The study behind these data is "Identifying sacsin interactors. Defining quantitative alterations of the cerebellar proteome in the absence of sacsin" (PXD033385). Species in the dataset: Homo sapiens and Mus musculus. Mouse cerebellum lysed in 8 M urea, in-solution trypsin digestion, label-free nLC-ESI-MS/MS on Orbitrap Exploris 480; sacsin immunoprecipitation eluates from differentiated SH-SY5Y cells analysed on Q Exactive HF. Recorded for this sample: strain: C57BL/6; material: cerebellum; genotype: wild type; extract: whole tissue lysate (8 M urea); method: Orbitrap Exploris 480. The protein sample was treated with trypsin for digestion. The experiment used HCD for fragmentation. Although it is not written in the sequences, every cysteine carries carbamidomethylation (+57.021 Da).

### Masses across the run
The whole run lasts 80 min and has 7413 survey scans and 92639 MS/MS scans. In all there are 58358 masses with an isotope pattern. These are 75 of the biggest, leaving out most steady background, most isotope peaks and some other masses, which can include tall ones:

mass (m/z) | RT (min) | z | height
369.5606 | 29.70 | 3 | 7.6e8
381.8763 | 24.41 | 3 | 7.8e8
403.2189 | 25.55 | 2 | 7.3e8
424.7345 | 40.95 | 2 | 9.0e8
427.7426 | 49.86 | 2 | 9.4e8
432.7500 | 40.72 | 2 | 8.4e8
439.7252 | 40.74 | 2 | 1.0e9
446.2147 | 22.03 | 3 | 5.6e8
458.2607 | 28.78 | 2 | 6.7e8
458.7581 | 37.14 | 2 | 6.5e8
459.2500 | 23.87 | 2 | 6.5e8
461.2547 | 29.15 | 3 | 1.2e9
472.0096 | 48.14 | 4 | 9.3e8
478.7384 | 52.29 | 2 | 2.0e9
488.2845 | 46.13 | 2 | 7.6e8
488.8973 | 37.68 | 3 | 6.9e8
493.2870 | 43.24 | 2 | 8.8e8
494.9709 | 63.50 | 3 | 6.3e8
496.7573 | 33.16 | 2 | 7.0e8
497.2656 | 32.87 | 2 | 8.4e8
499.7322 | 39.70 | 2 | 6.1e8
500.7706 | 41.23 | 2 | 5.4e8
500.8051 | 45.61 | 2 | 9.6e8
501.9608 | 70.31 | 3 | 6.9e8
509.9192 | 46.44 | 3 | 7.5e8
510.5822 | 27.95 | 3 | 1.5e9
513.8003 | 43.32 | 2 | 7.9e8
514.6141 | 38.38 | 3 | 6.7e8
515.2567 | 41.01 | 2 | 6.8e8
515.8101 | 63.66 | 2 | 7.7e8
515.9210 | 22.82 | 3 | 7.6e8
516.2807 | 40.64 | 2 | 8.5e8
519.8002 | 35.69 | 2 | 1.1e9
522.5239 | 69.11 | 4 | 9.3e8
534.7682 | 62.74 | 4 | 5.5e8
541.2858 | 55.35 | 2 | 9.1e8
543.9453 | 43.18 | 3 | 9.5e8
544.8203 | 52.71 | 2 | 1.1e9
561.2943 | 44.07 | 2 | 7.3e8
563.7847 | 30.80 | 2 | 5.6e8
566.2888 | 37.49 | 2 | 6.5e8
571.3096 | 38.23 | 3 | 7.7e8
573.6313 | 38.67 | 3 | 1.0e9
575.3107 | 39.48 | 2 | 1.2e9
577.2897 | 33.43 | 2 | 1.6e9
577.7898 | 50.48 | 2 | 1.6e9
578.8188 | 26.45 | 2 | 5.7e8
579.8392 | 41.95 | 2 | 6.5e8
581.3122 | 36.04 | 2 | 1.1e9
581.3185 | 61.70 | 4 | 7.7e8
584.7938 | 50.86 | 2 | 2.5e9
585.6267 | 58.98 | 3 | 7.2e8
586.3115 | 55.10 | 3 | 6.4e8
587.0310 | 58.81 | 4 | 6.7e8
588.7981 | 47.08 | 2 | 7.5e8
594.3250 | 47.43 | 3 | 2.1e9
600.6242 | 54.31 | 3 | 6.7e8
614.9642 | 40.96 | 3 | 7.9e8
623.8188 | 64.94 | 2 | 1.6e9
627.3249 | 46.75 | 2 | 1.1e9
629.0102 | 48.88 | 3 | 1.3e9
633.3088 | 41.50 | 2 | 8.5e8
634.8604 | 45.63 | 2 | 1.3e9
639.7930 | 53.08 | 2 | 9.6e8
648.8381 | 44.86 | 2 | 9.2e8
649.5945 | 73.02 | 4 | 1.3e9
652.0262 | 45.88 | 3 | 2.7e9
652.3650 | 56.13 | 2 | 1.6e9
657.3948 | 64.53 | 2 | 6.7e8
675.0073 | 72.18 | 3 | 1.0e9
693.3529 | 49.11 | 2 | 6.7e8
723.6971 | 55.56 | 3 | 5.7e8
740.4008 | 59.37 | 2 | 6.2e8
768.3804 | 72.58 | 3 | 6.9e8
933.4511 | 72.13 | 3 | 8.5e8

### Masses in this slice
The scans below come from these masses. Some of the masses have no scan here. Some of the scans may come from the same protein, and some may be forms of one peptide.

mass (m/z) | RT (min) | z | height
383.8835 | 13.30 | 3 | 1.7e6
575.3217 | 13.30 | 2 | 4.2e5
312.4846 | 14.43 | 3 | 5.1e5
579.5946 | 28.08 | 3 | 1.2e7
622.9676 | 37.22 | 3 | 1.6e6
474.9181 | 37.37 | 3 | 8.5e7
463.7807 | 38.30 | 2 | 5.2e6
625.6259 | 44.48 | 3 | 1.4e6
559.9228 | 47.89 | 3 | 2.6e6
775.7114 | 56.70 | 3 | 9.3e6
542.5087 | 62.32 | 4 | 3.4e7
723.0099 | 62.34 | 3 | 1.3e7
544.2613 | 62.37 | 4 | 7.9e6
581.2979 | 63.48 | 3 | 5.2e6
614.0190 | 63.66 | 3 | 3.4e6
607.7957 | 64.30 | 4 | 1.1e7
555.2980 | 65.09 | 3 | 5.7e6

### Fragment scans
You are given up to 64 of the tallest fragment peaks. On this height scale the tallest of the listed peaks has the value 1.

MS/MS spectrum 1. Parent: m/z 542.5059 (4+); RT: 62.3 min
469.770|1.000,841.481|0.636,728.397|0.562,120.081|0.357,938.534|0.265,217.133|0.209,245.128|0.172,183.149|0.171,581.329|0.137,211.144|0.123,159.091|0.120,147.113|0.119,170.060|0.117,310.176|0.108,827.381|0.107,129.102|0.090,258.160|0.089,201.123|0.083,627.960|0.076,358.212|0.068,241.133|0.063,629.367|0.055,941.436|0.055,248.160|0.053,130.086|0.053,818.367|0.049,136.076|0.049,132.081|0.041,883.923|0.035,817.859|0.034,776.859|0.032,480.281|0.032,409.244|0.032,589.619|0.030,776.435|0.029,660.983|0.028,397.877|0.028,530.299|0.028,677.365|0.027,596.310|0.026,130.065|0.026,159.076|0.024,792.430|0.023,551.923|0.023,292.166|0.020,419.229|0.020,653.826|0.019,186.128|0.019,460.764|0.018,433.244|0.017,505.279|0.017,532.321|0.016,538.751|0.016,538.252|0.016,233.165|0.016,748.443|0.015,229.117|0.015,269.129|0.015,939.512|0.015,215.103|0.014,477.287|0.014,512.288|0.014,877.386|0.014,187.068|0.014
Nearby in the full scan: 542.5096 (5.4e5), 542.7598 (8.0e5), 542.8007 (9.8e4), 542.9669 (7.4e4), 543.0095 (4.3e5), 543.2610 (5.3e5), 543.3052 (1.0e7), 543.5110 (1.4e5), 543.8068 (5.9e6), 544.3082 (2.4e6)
Interpretation: WVDLTMDDIRRMEEETK (prob. 90%)
Source protein: Phosphatidylinositol transfer protein alpha isoform (Pitpna, P53810)
Fragment assignments: {"129.102": "y1-H2O", "130.086": "y1-NH3", "147.113": "y1", "159.091": "immonium W", "248.160": "y2", "258.160": "a2", "397.877": "y9+++", "538.252": "prec-NH3++++", "551.923": "y13+++", "589.619": "y14+++", "596.310": "y9++", "627.960": "y15+++", "653.826": "y10++", "660.983": "y16+++", "776.859": "y12++", "827.381": "y13++", "883.923": "y14++", "941.436": "y15++"}
Probable co-eluting peptide: FPLFTAVYK [z=2] - b2 245.128, y2 310.176, b3 358.212, y3 409.244, y4 480.281, b4 505.279, y5 581.329, b6 677.365, y6 728.397, b7 776.435, y7 841.481, y8 938.534

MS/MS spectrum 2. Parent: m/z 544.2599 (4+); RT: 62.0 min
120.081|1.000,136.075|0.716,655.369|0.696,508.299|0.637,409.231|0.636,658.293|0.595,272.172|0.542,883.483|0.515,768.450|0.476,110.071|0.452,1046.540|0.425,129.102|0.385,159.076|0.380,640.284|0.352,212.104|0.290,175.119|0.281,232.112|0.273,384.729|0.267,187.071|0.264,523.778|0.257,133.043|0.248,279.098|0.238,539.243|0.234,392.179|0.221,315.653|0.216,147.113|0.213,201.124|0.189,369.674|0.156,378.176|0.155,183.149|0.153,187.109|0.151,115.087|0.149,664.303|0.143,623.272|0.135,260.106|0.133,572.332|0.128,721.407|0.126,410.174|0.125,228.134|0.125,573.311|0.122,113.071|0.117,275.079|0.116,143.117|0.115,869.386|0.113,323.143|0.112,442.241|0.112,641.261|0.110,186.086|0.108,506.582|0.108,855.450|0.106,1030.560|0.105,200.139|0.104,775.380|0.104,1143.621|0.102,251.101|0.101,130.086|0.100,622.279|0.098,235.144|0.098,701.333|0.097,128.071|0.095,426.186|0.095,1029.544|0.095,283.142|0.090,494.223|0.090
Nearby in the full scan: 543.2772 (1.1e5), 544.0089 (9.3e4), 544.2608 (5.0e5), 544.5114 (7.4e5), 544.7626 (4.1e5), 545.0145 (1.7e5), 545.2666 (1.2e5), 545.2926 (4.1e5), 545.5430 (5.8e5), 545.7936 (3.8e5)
Interpretation: ANHSFTPNCVYDLFVHPR (prob. 99%)
Source protein: Histone-lysine N-methyltransferase SETD7 (Setd7, Q8VHL1)
Fragment assignments: {"110.071": "immonium H", "120.081": "immonium F", "133.043": "immonium C(cam)", "136.075": "immonium Y", "175.119": "y1", "186.086": "b2", "212.104": "int(PN)", "232.112": "int(CV-CO)", "251.101": "int(YD-CO)", "260.106": "int(CV)", "272.172": "y2", "275.079": "int(NC)", "279.098": "int(YD)", "323.143": "b3", "378.176": "b7++", "384.729": "y6++", "392.179": "int(YDL)", "409.231": "y3", "410.174": "b4", "426.186": "b8-H2O++", "442.241": "y7++", "508.299": "y4", "523.778": "y8++", "539.243": "b5-H2O", "573.311": "y9++", "640.284": "b6-H2O", "641.261": "b6-NH3", "655.369": "y5", "658.293": "b6", "701.333": "y11-H2O++", "768.450": "y6", "869.386": "b8", "883.483": "y7", "1046.540": "y8"}

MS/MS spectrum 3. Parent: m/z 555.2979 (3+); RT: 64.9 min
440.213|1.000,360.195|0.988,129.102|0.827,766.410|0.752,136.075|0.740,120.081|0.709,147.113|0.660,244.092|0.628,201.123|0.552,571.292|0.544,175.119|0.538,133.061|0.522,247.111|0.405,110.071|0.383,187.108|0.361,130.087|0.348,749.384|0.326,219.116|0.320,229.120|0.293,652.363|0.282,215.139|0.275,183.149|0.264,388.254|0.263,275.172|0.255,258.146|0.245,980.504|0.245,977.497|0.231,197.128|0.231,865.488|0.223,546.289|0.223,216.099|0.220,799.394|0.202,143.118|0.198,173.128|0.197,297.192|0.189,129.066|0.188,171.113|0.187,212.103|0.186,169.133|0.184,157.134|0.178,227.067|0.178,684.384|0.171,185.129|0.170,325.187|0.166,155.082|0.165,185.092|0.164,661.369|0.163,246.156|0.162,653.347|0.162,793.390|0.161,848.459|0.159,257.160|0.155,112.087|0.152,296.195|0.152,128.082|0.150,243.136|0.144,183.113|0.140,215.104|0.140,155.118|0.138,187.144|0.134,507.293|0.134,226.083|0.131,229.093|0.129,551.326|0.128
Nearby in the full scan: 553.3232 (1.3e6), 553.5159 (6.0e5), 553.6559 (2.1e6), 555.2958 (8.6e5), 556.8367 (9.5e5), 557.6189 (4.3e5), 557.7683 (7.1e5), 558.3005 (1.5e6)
Interpretation: M[+15.9949]VIPGGIDVNTYLQK (prob. 99%)
Source protein: Dihydropyrimidinase-related protein 1 (Crmp1, P97427)
Fragment assignments: {"129.102": "y1-H2O", "130.087": "y1-NH3", "136.075": "immonium Y", "147.113": "y1", "183.113": "b2-CH4SO", "212.103": "int(PGG)", "219.116": "a2", "247.111": "b2", "257.160": "y2-H2O", "258.146": "y2-NH3", "275.172": "y2", "296.195": "b3-CH4SO", "325.187": "int(IPGG)", "360.195": "b3", "388.254": "y3", "440.213": "int(PGGID)", "507.293": "b6-CH4SO", "551.326": "y4", "571.292": "b6", "652.363": "y5", "684.384": "b7", "749.384": "y6-NH3", "766.410": "y6", "799.394": "b8", "848.459": "y7-NH3", "865.488": "y7", "980.504": "y8"}

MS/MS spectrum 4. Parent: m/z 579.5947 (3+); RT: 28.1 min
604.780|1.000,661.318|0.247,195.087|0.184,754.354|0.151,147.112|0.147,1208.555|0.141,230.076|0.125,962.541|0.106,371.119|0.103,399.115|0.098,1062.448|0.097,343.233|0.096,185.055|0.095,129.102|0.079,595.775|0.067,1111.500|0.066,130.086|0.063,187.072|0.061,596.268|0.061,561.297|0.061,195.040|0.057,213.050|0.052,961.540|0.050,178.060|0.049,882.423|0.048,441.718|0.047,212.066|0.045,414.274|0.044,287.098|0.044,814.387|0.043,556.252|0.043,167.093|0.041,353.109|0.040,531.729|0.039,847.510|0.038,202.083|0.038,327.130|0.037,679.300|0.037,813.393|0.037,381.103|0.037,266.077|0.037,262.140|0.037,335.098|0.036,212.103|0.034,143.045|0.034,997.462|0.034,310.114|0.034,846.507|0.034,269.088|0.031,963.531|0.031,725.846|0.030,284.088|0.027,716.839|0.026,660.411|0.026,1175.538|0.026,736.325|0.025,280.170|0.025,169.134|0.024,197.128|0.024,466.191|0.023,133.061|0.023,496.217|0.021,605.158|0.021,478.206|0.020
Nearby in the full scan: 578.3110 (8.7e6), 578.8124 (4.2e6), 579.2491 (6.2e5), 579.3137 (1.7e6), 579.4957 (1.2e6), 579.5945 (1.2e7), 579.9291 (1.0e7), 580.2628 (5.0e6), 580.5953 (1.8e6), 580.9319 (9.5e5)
Interpretation: DNGELPNDERFSTDK (prob. 99%)
Source protein: Neuronal cell adhesion molecule (Nrcam, Q810U4)
Fragment assignments: {"129.102": "y1-H2O", "130.086": "y1-NH3", "147.112": "y1", "187.072": "int(GE)", "202.083": "a2", "212.066": "b2-H2O", "212.103": "int(PN)", "213.050": "b2-NH3", "230.076": "b2", "262.140": "y2", "269.088": "b3-H2O", "287.098": "b3", "327.130": "int(PND)", "399.115": "b4-NH3", "441.718": "y7++", "556.252": "y9++", "595.775": "y10-H2O++", "596.268": "y10-NH3++", "604.780": "y10++", "661.318": "y11++", "716.839": "y12-H2O++", "725.846": "y12++", "754.354": "y13++", "882.423": "y7", "997.462": "y8", "1111.500": "y9", "1208.555": "y10"}
Probable co-eluting peptide: GHDSVFVAPVK [z=2] - b2 195.087, b3 310.114, y3 343.233, y4 414.274, b5 496.217, y6 660.411, y8 846.507, y9 961.540

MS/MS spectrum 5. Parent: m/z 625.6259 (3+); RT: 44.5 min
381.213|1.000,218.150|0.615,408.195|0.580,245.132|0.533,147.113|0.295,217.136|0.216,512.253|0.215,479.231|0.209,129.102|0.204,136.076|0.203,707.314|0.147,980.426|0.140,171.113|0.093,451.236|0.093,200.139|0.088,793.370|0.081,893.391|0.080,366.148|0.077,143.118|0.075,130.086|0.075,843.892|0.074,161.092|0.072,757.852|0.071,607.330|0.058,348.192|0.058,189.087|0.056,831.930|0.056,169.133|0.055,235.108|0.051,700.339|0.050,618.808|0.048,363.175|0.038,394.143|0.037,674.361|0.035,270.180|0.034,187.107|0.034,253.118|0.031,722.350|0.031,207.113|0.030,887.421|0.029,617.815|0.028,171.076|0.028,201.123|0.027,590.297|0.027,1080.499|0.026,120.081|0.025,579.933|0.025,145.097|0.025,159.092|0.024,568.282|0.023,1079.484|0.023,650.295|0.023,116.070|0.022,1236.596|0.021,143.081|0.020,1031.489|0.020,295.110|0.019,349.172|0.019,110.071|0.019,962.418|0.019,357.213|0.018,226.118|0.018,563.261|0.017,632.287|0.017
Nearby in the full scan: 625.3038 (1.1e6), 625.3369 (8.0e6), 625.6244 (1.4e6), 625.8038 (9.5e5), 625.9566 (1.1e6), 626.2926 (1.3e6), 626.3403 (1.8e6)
Interpretation: TSTADYAMFRVGPESDK (prob. 99%)
Source protein: Fibrinogen gamma chain (Fgg, Q8VCM7)
Fragment assignments: {"120.081": "immonium F", "129.102": "y1-H2O", "130.086": "y1-NH3", "136.076": "immonium Y", "147.113": "y1", "161.092": "a2", "171.076": "b2-H2O", "189.087": "b2", "349.172": "y3", "618.808": "y11++", "632.287": "y6", "700.339": "y12++", "757.852": "y13++", "793.370": "y14++", "843.892": "y15++", "1236.596": "y11"}

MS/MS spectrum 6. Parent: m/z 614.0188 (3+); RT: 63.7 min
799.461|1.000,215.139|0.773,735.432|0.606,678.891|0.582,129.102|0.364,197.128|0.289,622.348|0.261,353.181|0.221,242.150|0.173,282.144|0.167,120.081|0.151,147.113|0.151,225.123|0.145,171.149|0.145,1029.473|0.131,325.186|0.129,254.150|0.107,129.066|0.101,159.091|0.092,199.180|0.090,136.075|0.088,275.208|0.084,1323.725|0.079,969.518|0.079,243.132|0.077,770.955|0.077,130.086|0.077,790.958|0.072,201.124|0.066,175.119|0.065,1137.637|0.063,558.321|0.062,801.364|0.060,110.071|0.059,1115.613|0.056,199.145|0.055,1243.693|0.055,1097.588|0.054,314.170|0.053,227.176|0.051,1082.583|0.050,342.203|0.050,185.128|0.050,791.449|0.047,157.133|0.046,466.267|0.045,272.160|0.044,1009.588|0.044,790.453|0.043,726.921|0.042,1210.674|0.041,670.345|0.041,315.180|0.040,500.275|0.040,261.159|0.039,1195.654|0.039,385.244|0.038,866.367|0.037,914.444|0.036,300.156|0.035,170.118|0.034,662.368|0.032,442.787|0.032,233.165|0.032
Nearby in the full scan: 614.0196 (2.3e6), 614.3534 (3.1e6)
Interpretation: EIGALLQQLREQWKK (prob. 99%)
Source protein: CCA tRNA nucleotidyltransferase 1, mitochondrial (Trnt1, Q8K1J6)
Fragment assignments: {"129.066": "int(GA)", "129.102": "y1-H2O", "130.086": "y1-NH3", "147.113": "y1", "157.133": "int(AL-CO)", "159.091": "immonium W", "185.128": "int(AL)", "199.180": "int(LL-CO)", "215.139": "a2", "225.123": "b2-H2O", "227.176": "int(LL)", "242.150": "int(LQ)", "243.132": "b2", "272.160": "a3", "275.208": "y2", "282.144": "b3-H2O", "300.156": "b3", "315.180": "int(WK)", "353.181": "b4-H2O", "466.267": "b5-H2O", "558.321": "y8++", "622.348": "y9++", "678.891": "y10++", "726.921": "y11-NH3++", "735.432": "y11++", "770.955": "y12++", "790.453": "y13-H2O++", "790.958": "y13-H2O++ isotope", "799.461": "y13++", "1243.693": "y9"}

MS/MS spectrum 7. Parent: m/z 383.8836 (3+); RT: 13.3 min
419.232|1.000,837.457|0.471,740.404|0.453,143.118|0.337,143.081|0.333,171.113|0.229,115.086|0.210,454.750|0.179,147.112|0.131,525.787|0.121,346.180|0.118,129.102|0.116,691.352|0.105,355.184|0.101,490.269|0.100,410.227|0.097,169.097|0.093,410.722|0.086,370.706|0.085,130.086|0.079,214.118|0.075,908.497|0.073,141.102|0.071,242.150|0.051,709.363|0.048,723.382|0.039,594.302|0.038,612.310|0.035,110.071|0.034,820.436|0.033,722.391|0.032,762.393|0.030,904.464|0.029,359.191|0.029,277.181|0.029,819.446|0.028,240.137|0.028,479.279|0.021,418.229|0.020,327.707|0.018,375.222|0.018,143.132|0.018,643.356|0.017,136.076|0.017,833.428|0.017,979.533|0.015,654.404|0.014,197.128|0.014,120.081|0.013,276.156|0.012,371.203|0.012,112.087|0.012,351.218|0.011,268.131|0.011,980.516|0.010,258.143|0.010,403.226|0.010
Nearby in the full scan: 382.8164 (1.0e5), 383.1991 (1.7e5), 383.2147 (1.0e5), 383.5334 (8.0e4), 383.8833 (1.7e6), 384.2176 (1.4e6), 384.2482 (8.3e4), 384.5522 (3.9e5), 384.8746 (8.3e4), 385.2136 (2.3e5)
Interpretation: VAAAPPRQPDK (prob. 99%)
Source protein: Cdc42 effector protein 4 (Cdc42ep4, Q9JM96)
Fragment assignments: {"112.087": "immonium R-NH3", "115.086": "int(AA-CO)", "129.102": "y1-H2O", "130.086": "y1-NH3", "141.102": "int(AP-CO)", "143.081": "int(AA)", "143.118": "a2", "147.112": "y1", "169.097": "int(AP)", "171.113": "b2", "214.118": "int(AAA)", "242.150": "b3", "359.191": "y3", "370.706": "y6++", "410.227": "y7-H2O++", "410.722": "y7-NH3++", "419.232": "y7++", "454.750": "y8++", "490.269": "y9++", "525.787": "y10++", "594.302": "int(PRQPD)", "643.356": "y5", "691.352": "int(PPRQPD)", "722.391": "y6-H2O", "723.382": "y6-NH3", "740.404": "y6", "819.446": "y7-H2O", "820.436": "y7-NH3", "837.457": "y7", "908.497": "y8", "979.533": "y9"}

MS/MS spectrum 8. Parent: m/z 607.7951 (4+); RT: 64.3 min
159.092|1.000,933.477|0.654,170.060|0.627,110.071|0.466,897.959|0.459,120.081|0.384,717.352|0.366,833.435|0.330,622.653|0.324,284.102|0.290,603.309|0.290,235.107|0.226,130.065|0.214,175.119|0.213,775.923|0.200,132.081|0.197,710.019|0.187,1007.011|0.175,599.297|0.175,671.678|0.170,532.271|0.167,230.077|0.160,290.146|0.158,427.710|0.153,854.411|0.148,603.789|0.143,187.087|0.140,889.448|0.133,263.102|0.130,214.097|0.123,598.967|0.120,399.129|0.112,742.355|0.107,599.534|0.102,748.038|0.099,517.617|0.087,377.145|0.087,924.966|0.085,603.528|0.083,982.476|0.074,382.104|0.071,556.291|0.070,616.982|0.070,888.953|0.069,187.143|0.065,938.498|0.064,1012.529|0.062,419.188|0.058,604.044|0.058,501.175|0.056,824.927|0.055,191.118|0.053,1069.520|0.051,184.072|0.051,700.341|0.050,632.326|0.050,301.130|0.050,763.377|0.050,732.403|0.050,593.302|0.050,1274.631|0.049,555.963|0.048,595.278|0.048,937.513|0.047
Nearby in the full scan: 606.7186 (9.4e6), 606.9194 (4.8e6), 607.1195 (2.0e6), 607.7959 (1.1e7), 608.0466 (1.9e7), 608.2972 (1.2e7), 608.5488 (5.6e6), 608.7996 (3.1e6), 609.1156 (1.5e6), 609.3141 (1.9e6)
Interpretation: WNDFAEDSLRVIQHNALEDR (prob. 99%)
Source protein: Dynamin-like GTPase OPA1, mitochondrial (Opa1, P58281)
Fragment assignments: {"110.071": "immonium H", "120.081": "immonium F", "159.092": "immonium W", "175.119": "y1", "230.077": "int(ND)", "235.107": "int(DF-CO)", "263.102": "int(DF)", "284.102": "b2-NH3", "290.146": "y2", "301.130": "b2", "377.145": "int(NDF)", "399.129": "b3-NH3", "419.188": "y3", "427.710": "y7++", "517.617": "y13+++", "532.271": "y4", "555.963": "y14+++", "603.309": "y5", "622.653": "y16+++", "671.678": "y17+++", "710.019": "y18+++", "717.352": "y6", "732.403": "y12++", "748.038": "y19+++", "775.923": "y13++", "824.927": "y14-NH3++", "833.435": "y14++", "854.411": "y7", "888.953": "y15-H2O++", "889.448": "y15-NH3++", "897.959": "y15++", "924.966": "y16-NH3++", "933.477": "y16++", "982.476": "y8", "1007.011": "y17++"}

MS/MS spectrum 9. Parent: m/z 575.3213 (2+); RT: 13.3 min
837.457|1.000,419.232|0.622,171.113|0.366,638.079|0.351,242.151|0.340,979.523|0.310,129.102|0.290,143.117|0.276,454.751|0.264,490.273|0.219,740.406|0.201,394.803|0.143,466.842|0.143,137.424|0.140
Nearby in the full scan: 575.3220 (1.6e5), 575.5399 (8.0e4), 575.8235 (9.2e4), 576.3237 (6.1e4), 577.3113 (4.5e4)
The same neutral mass as scan 7, at another charge and at about the same time. Recurring here: scan 7's b2, b3, y6, y7, y7++, y8++, y9 and y9++.
Interpretation: VAAAPPRQPDK (prob. 90%)
Source protein: Cdc42 effector protein 4 (Cdc42ep4, Q9JM96)
Fragment assignments: {"129.102": "y1-H2O", "143.117": "a2", "171.113": "b2", "242.151": "b3", "419.232": "y7++", "454.751": "y8++", "490.273": "y9++", "740.406": "y6", "837.457": "y7", "979.523": "y9"}

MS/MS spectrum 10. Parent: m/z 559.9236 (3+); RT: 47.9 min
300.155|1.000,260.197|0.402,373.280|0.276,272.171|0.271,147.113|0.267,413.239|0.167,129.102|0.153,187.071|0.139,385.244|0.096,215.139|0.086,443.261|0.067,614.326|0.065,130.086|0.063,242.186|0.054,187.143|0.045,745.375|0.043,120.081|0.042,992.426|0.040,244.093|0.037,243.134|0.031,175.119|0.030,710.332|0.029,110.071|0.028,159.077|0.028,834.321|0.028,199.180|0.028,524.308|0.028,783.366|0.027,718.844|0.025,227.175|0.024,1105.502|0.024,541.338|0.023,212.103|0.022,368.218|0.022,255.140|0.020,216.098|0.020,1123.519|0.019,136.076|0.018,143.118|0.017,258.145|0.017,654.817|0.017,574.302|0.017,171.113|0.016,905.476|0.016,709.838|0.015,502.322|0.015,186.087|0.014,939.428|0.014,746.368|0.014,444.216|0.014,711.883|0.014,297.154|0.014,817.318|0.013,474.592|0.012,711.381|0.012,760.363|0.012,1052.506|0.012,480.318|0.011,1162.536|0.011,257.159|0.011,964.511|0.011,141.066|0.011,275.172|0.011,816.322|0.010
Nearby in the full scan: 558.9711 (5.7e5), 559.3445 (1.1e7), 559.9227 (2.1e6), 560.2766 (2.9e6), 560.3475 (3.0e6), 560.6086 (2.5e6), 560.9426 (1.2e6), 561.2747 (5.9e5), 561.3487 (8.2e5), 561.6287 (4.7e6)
Interpretation: NEMATSEAVMGLGDPR (prob. 90%)
Source protein: Gamma-aminobutyric acid receptor subunit beta-2 (Gabrb2, P63137)
Fragment assignments: {"175.119": "y1", "216.098": "a2", "244.093": "b2", "272.171": "y2", "444.216": "y4", "614.326": "y6", "745.375": "y7", "816.322": "b8-H2O", "834.321": "b8"}

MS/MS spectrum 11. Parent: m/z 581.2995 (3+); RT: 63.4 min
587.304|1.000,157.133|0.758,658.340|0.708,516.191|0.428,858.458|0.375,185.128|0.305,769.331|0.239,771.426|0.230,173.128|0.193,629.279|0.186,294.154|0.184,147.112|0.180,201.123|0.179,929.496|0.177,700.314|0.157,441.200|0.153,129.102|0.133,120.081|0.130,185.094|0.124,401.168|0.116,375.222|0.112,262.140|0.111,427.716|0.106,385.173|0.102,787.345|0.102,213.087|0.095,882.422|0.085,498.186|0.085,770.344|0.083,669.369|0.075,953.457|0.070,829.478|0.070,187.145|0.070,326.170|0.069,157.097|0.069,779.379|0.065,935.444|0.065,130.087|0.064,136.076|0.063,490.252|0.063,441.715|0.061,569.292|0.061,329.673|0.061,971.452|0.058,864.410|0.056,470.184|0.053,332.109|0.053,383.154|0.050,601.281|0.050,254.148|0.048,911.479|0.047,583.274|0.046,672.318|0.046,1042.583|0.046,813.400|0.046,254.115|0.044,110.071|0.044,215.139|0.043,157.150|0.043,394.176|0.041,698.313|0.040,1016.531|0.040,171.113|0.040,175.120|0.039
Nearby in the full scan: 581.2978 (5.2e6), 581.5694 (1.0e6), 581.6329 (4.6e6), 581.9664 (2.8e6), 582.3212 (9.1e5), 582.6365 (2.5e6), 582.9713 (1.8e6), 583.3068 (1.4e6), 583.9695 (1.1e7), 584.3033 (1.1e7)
Interpretation: ALPSSEDLASLAPDLDK (prob. 99%)
Source protein: Dynamin-like GTPase OPA1, mitochondrial (Opa1, P58281)
Fragment assignments: {"129.102": "y1-H2O", "130.087": "y1-NH3", "147.112": "y1", "157.097": "int(PS-CO)", "157.133": "a2", "173.128": "int(SL-CO)", "185.094": "int(PS)", "185.128": "b2", "201.123": "int(SL)", "213.087": "int(PD)", "262.140": "y2", "294.154": "y5++", "326.170": "int(PDL)", "329.673": "y6++", "332.109": "int(SED)", "375.222": "y3", "401.168": "int(PSSE)", "441.200": "int(PDLD)", "490.252": "y4", "516.191": "int(PSSED)", "569.292": "y5-H2O", "587.304": "y5", "629.279": "int(PSSEDL)", "658.340": "y6", "672.318": "a7", "700.314": "b7", "771.426": "y7", "779.379": "y15++", "813.400": "b8", "858.458": "y8", "911.479": "y9-H2O", "929.496": "y9", "953.457": "b10-H2O", "971.452": "b10", "1042.583": "y10"}

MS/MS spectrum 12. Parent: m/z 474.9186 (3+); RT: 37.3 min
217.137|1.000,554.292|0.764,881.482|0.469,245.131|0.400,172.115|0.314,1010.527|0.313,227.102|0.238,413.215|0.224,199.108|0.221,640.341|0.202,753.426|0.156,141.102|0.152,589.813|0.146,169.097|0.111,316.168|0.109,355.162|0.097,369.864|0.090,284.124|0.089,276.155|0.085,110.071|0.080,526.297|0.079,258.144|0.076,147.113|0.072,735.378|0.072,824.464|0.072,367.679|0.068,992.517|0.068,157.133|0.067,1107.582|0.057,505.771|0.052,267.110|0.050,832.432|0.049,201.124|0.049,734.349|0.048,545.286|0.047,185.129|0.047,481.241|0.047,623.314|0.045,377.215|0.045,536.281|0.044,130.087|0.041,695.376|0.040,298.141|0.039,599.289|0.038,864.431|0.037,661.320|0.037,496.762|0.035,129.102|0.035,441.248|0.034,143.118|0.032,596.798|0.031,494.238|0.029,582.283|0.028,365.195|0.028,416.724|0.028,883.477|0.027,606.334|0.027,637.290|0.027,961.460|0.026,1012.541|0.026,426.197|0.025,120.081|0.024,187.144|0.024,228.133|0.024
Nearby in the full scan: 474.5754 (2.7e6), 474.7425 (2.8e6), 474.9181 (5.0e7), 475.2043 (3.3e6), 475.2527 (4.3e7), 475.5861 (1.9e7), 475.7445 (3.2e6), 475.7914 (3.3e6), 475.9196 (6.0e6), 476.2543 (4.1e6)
Interpretation: MLAPEGALNIHEK (prob. 99%)
Source protein: Phosphatidylinositol transfer protein alpha isoform (Pitpna, P53810)
Fragment assignments: {"110.071": "immonium H", "129.102": "y1-H2O", "130.087": "y1-NH3", "141.102": "int(AP-CO)", "147.113": "y1", "157.133": "int(LA-CO)", "169.097": "int(AP)", "185.129": "int(LA)", "199.108": "int(PE-CO)", "217.137": "a2", "227.102": "int(PE)", "228.133": "int(LN)", "245.131": "b2", "258.144": "y2-H2O", "267.110": "int(HE)", "276.155": "y2", "284.124": "int(PEG)", "298.141": "int(APE)", "316.168": "b3", "355.162": "int(APEG)", "365.195": "int(NIH)", "369.864": "y10+++", "377.215": "y6++", "441.248": "y8++", "494.238": "int(NIHE)", "496.762": "y9-H2O++", "505.771": "y9++", "526.297": "y4", "545.286": "y10-H2O++", "554.292": "y10++", "582.283": "int(PEGALN)", "589.813": "y11++", "599.289": "b6", "623.314": "y5-NH3", "640.341": "y5", "753.426": "y6", "824.464": "y7", "881.482": "y8", "992.517": "b10-H2O", "1010.527": "b10", "1107.582": "y10"}

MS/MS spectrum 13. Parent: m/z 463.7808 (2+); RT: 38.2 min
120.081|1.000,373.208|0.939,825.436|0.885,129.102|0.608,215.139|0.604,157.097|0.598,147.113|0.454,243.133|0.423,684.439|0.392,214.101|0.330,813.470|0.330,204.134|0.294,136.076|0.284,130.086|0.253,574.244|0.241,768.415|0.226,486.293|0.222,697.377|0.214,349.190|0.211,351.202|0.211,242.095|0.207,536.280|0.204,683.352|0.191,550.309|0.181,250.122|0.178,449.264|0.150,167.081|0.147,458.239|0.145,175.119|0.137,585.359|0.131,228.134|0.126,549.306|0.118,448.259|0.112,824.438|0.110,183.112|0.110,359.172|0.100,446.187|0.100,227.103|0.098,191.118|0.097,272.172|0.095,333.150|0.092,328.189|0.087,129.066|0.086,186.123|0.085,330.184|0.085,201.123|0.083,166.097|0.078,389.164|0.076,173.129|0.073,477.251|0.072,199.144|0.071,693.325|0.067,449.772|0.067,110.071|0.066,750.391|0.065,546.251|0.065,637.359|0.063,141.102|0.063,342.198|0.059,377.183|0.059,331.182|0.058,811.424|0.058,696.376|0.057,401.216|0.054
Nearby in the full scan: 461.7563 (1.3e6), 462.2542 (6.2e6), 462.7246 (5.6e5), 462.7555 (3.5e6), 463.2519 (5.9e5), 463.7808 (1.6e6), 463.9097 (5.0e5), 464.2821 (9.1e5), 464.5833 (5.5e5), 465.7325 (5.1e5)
Interpretation: IEVVLPEK (prob. 99%)
Source protein: Apoptosis-inducing factor 3 (Aifm3, Q3TY86)
Fragment assignments: {"129.102": "y1-H2O", "130.086": "y1-NH3", "147.113": "y1", "215.139": "a2", "243.133": "b2", "342.198": "b3", "373.208": "y3", "486.293": "y4", "585.359": "y5", "813.470": "y7"}

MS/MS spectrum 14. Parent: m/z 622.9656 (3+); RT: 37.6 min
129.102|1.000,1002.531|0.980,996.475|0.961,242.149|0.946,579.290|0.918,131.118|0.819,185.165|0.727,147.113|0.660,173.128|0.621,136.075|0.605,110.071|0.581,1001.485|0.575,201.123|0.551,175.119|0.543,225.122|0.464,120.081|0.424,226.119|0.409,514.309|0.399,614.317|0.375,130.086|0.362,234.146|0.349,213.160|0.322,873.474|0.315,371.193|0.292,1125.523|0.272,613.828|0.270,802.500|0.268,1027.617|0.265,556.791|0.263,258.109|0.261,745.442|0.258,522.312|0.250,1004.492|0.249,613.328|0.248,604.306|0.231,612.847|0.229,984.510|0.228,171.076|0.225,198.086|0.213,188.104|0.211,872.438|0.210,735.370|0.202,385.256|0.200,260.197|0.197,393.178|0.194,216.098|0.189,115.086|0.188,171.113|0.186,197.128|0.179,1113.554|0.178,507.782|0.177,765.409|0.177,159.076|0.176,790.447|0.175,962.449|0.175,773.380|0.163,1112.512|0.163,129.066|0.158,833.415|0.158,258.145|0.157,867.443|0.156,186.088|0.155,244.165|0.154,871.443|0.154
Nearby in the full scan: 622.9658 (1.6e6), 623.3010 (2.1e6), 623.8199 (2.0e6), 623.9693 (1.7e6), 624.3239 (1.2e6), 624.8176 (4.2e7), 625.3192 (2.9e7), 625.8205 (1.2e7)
Interpretation: VLNADTQEPMMDHPLR (prob. 90%)
Source protein: Amyloid-beta A4 precursor protein-binding family A member 1 (Apba1, B2RUJ5)
Fragment assignments: {"110.071": "immonium H", "175.119": "y1", "185.165": "a2", "213.160": "b2", "385.256": "y3", "522.312": "y4", "614.317": "b6", "996.475": "y8", "1125.523": "y9"}

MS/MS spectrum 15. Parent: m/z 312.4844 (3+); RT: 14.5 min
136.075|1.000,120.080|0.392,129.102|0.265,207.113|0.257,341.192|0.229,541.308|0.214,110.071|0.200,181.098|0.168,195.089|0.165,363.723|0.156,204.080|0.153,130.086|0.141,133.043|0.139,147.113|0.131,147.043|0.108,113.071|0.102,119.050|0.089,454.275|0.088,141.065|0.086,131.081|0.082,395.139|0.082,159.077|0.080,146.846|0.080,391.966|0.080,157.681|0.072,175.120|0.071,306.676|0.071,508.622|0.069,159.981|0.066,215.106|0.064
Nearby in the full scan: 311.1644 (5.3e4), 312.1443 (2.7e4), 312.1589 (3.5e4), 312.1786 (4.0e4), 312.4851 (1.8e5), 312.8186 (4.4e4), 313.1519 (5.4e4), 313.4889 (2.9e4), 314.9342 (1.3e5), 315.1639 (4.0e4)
Interpretation: YCASLGHK (prob. 99%)
Source protein: Histone-lysine N-methyltransferase SETD7 (Setd7, Q8VHL1)
Fragment assignments: {"110.071": "immonium H", "129.102": "y1-H2O", "130.086": "y1-NH3", "131.081": "int(AS-CO)", "133.043": "immonium C(cam)", "136.075": "immonium Y", "141.065": "int(AS-H2O)", "147.113": "y1", "159.077": "int(AS)", "195.089": "int(GH)", "306.676": "y6++", "341.192": "y3", "395.139": "b3", "454.275": "y4", "541.308": "y5"}

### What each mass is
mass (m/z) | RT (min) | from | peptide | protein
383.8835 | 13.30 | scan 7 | VAAAPPRQPDK | Cdc42ep4
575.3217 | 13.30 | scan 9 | VAAAPPRQPDK | Cdc42ep4
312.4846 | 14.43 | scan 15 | YCASLGHK | Setd7
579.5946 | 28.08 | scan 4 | DNGELPNDERFSTDK | Nrcam
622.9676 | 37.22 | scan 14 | VLNADTQEPMMDHPLR | Apba1
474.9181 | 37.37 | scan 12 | MLAPEGALNIHEK | Pitpna
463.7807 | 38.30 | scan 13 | IEVVLPEK | Aifm3
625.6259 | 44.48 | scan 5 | TSTADYAMFRVGPESDK | Fgg
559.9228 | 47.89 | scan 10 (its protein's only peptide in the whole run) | NEMATSEAVMGLGDPR | Gabrb2 (rests on one peptide)
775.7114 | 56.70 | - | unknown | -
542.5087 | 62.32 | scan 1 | WVDLTMDDIRRMEEETK | Pitpna
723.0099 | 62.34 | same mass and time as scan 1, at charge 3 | WVDLTMDDIRRMEEETK | Pitpna
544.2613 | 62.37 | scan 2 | ANHSFTPNCVYDLFVHPR | Setd7
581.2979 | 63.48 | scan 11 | ALPSSEDLASLAPDLDK | Opa1
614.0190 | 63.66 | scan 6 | EIGALLQQLREQWKK | Trnt1
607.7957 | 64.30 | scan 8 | WNDFAEDSLRVIQHNALEDR | Opa1
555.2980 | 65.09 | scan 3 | M[+15.9949]VIPGGIDVNTYLQK | Crmp1

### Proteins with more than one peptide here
- Scans 1 and 12: 2 peptides of Phosphatidylinositol transfer protein alpha isoform (Pitpna, P53810). These scans cover residues 75-87 and 236-252 of its 271 residues.
- Scans 2 and 15: 2 peptides of Histone-lysine N-methyltransferase SETD7 (Setd7, Q8VHL1). These scans cover residues 287-312 of its 366 residues.
- Scans 8 and 11: 2 peptides of Dynamin-like GTPase OPA1, mitochondrial (Opa1, P58281). These scans cover residues 155-171 and 714-733 of its 960 residues.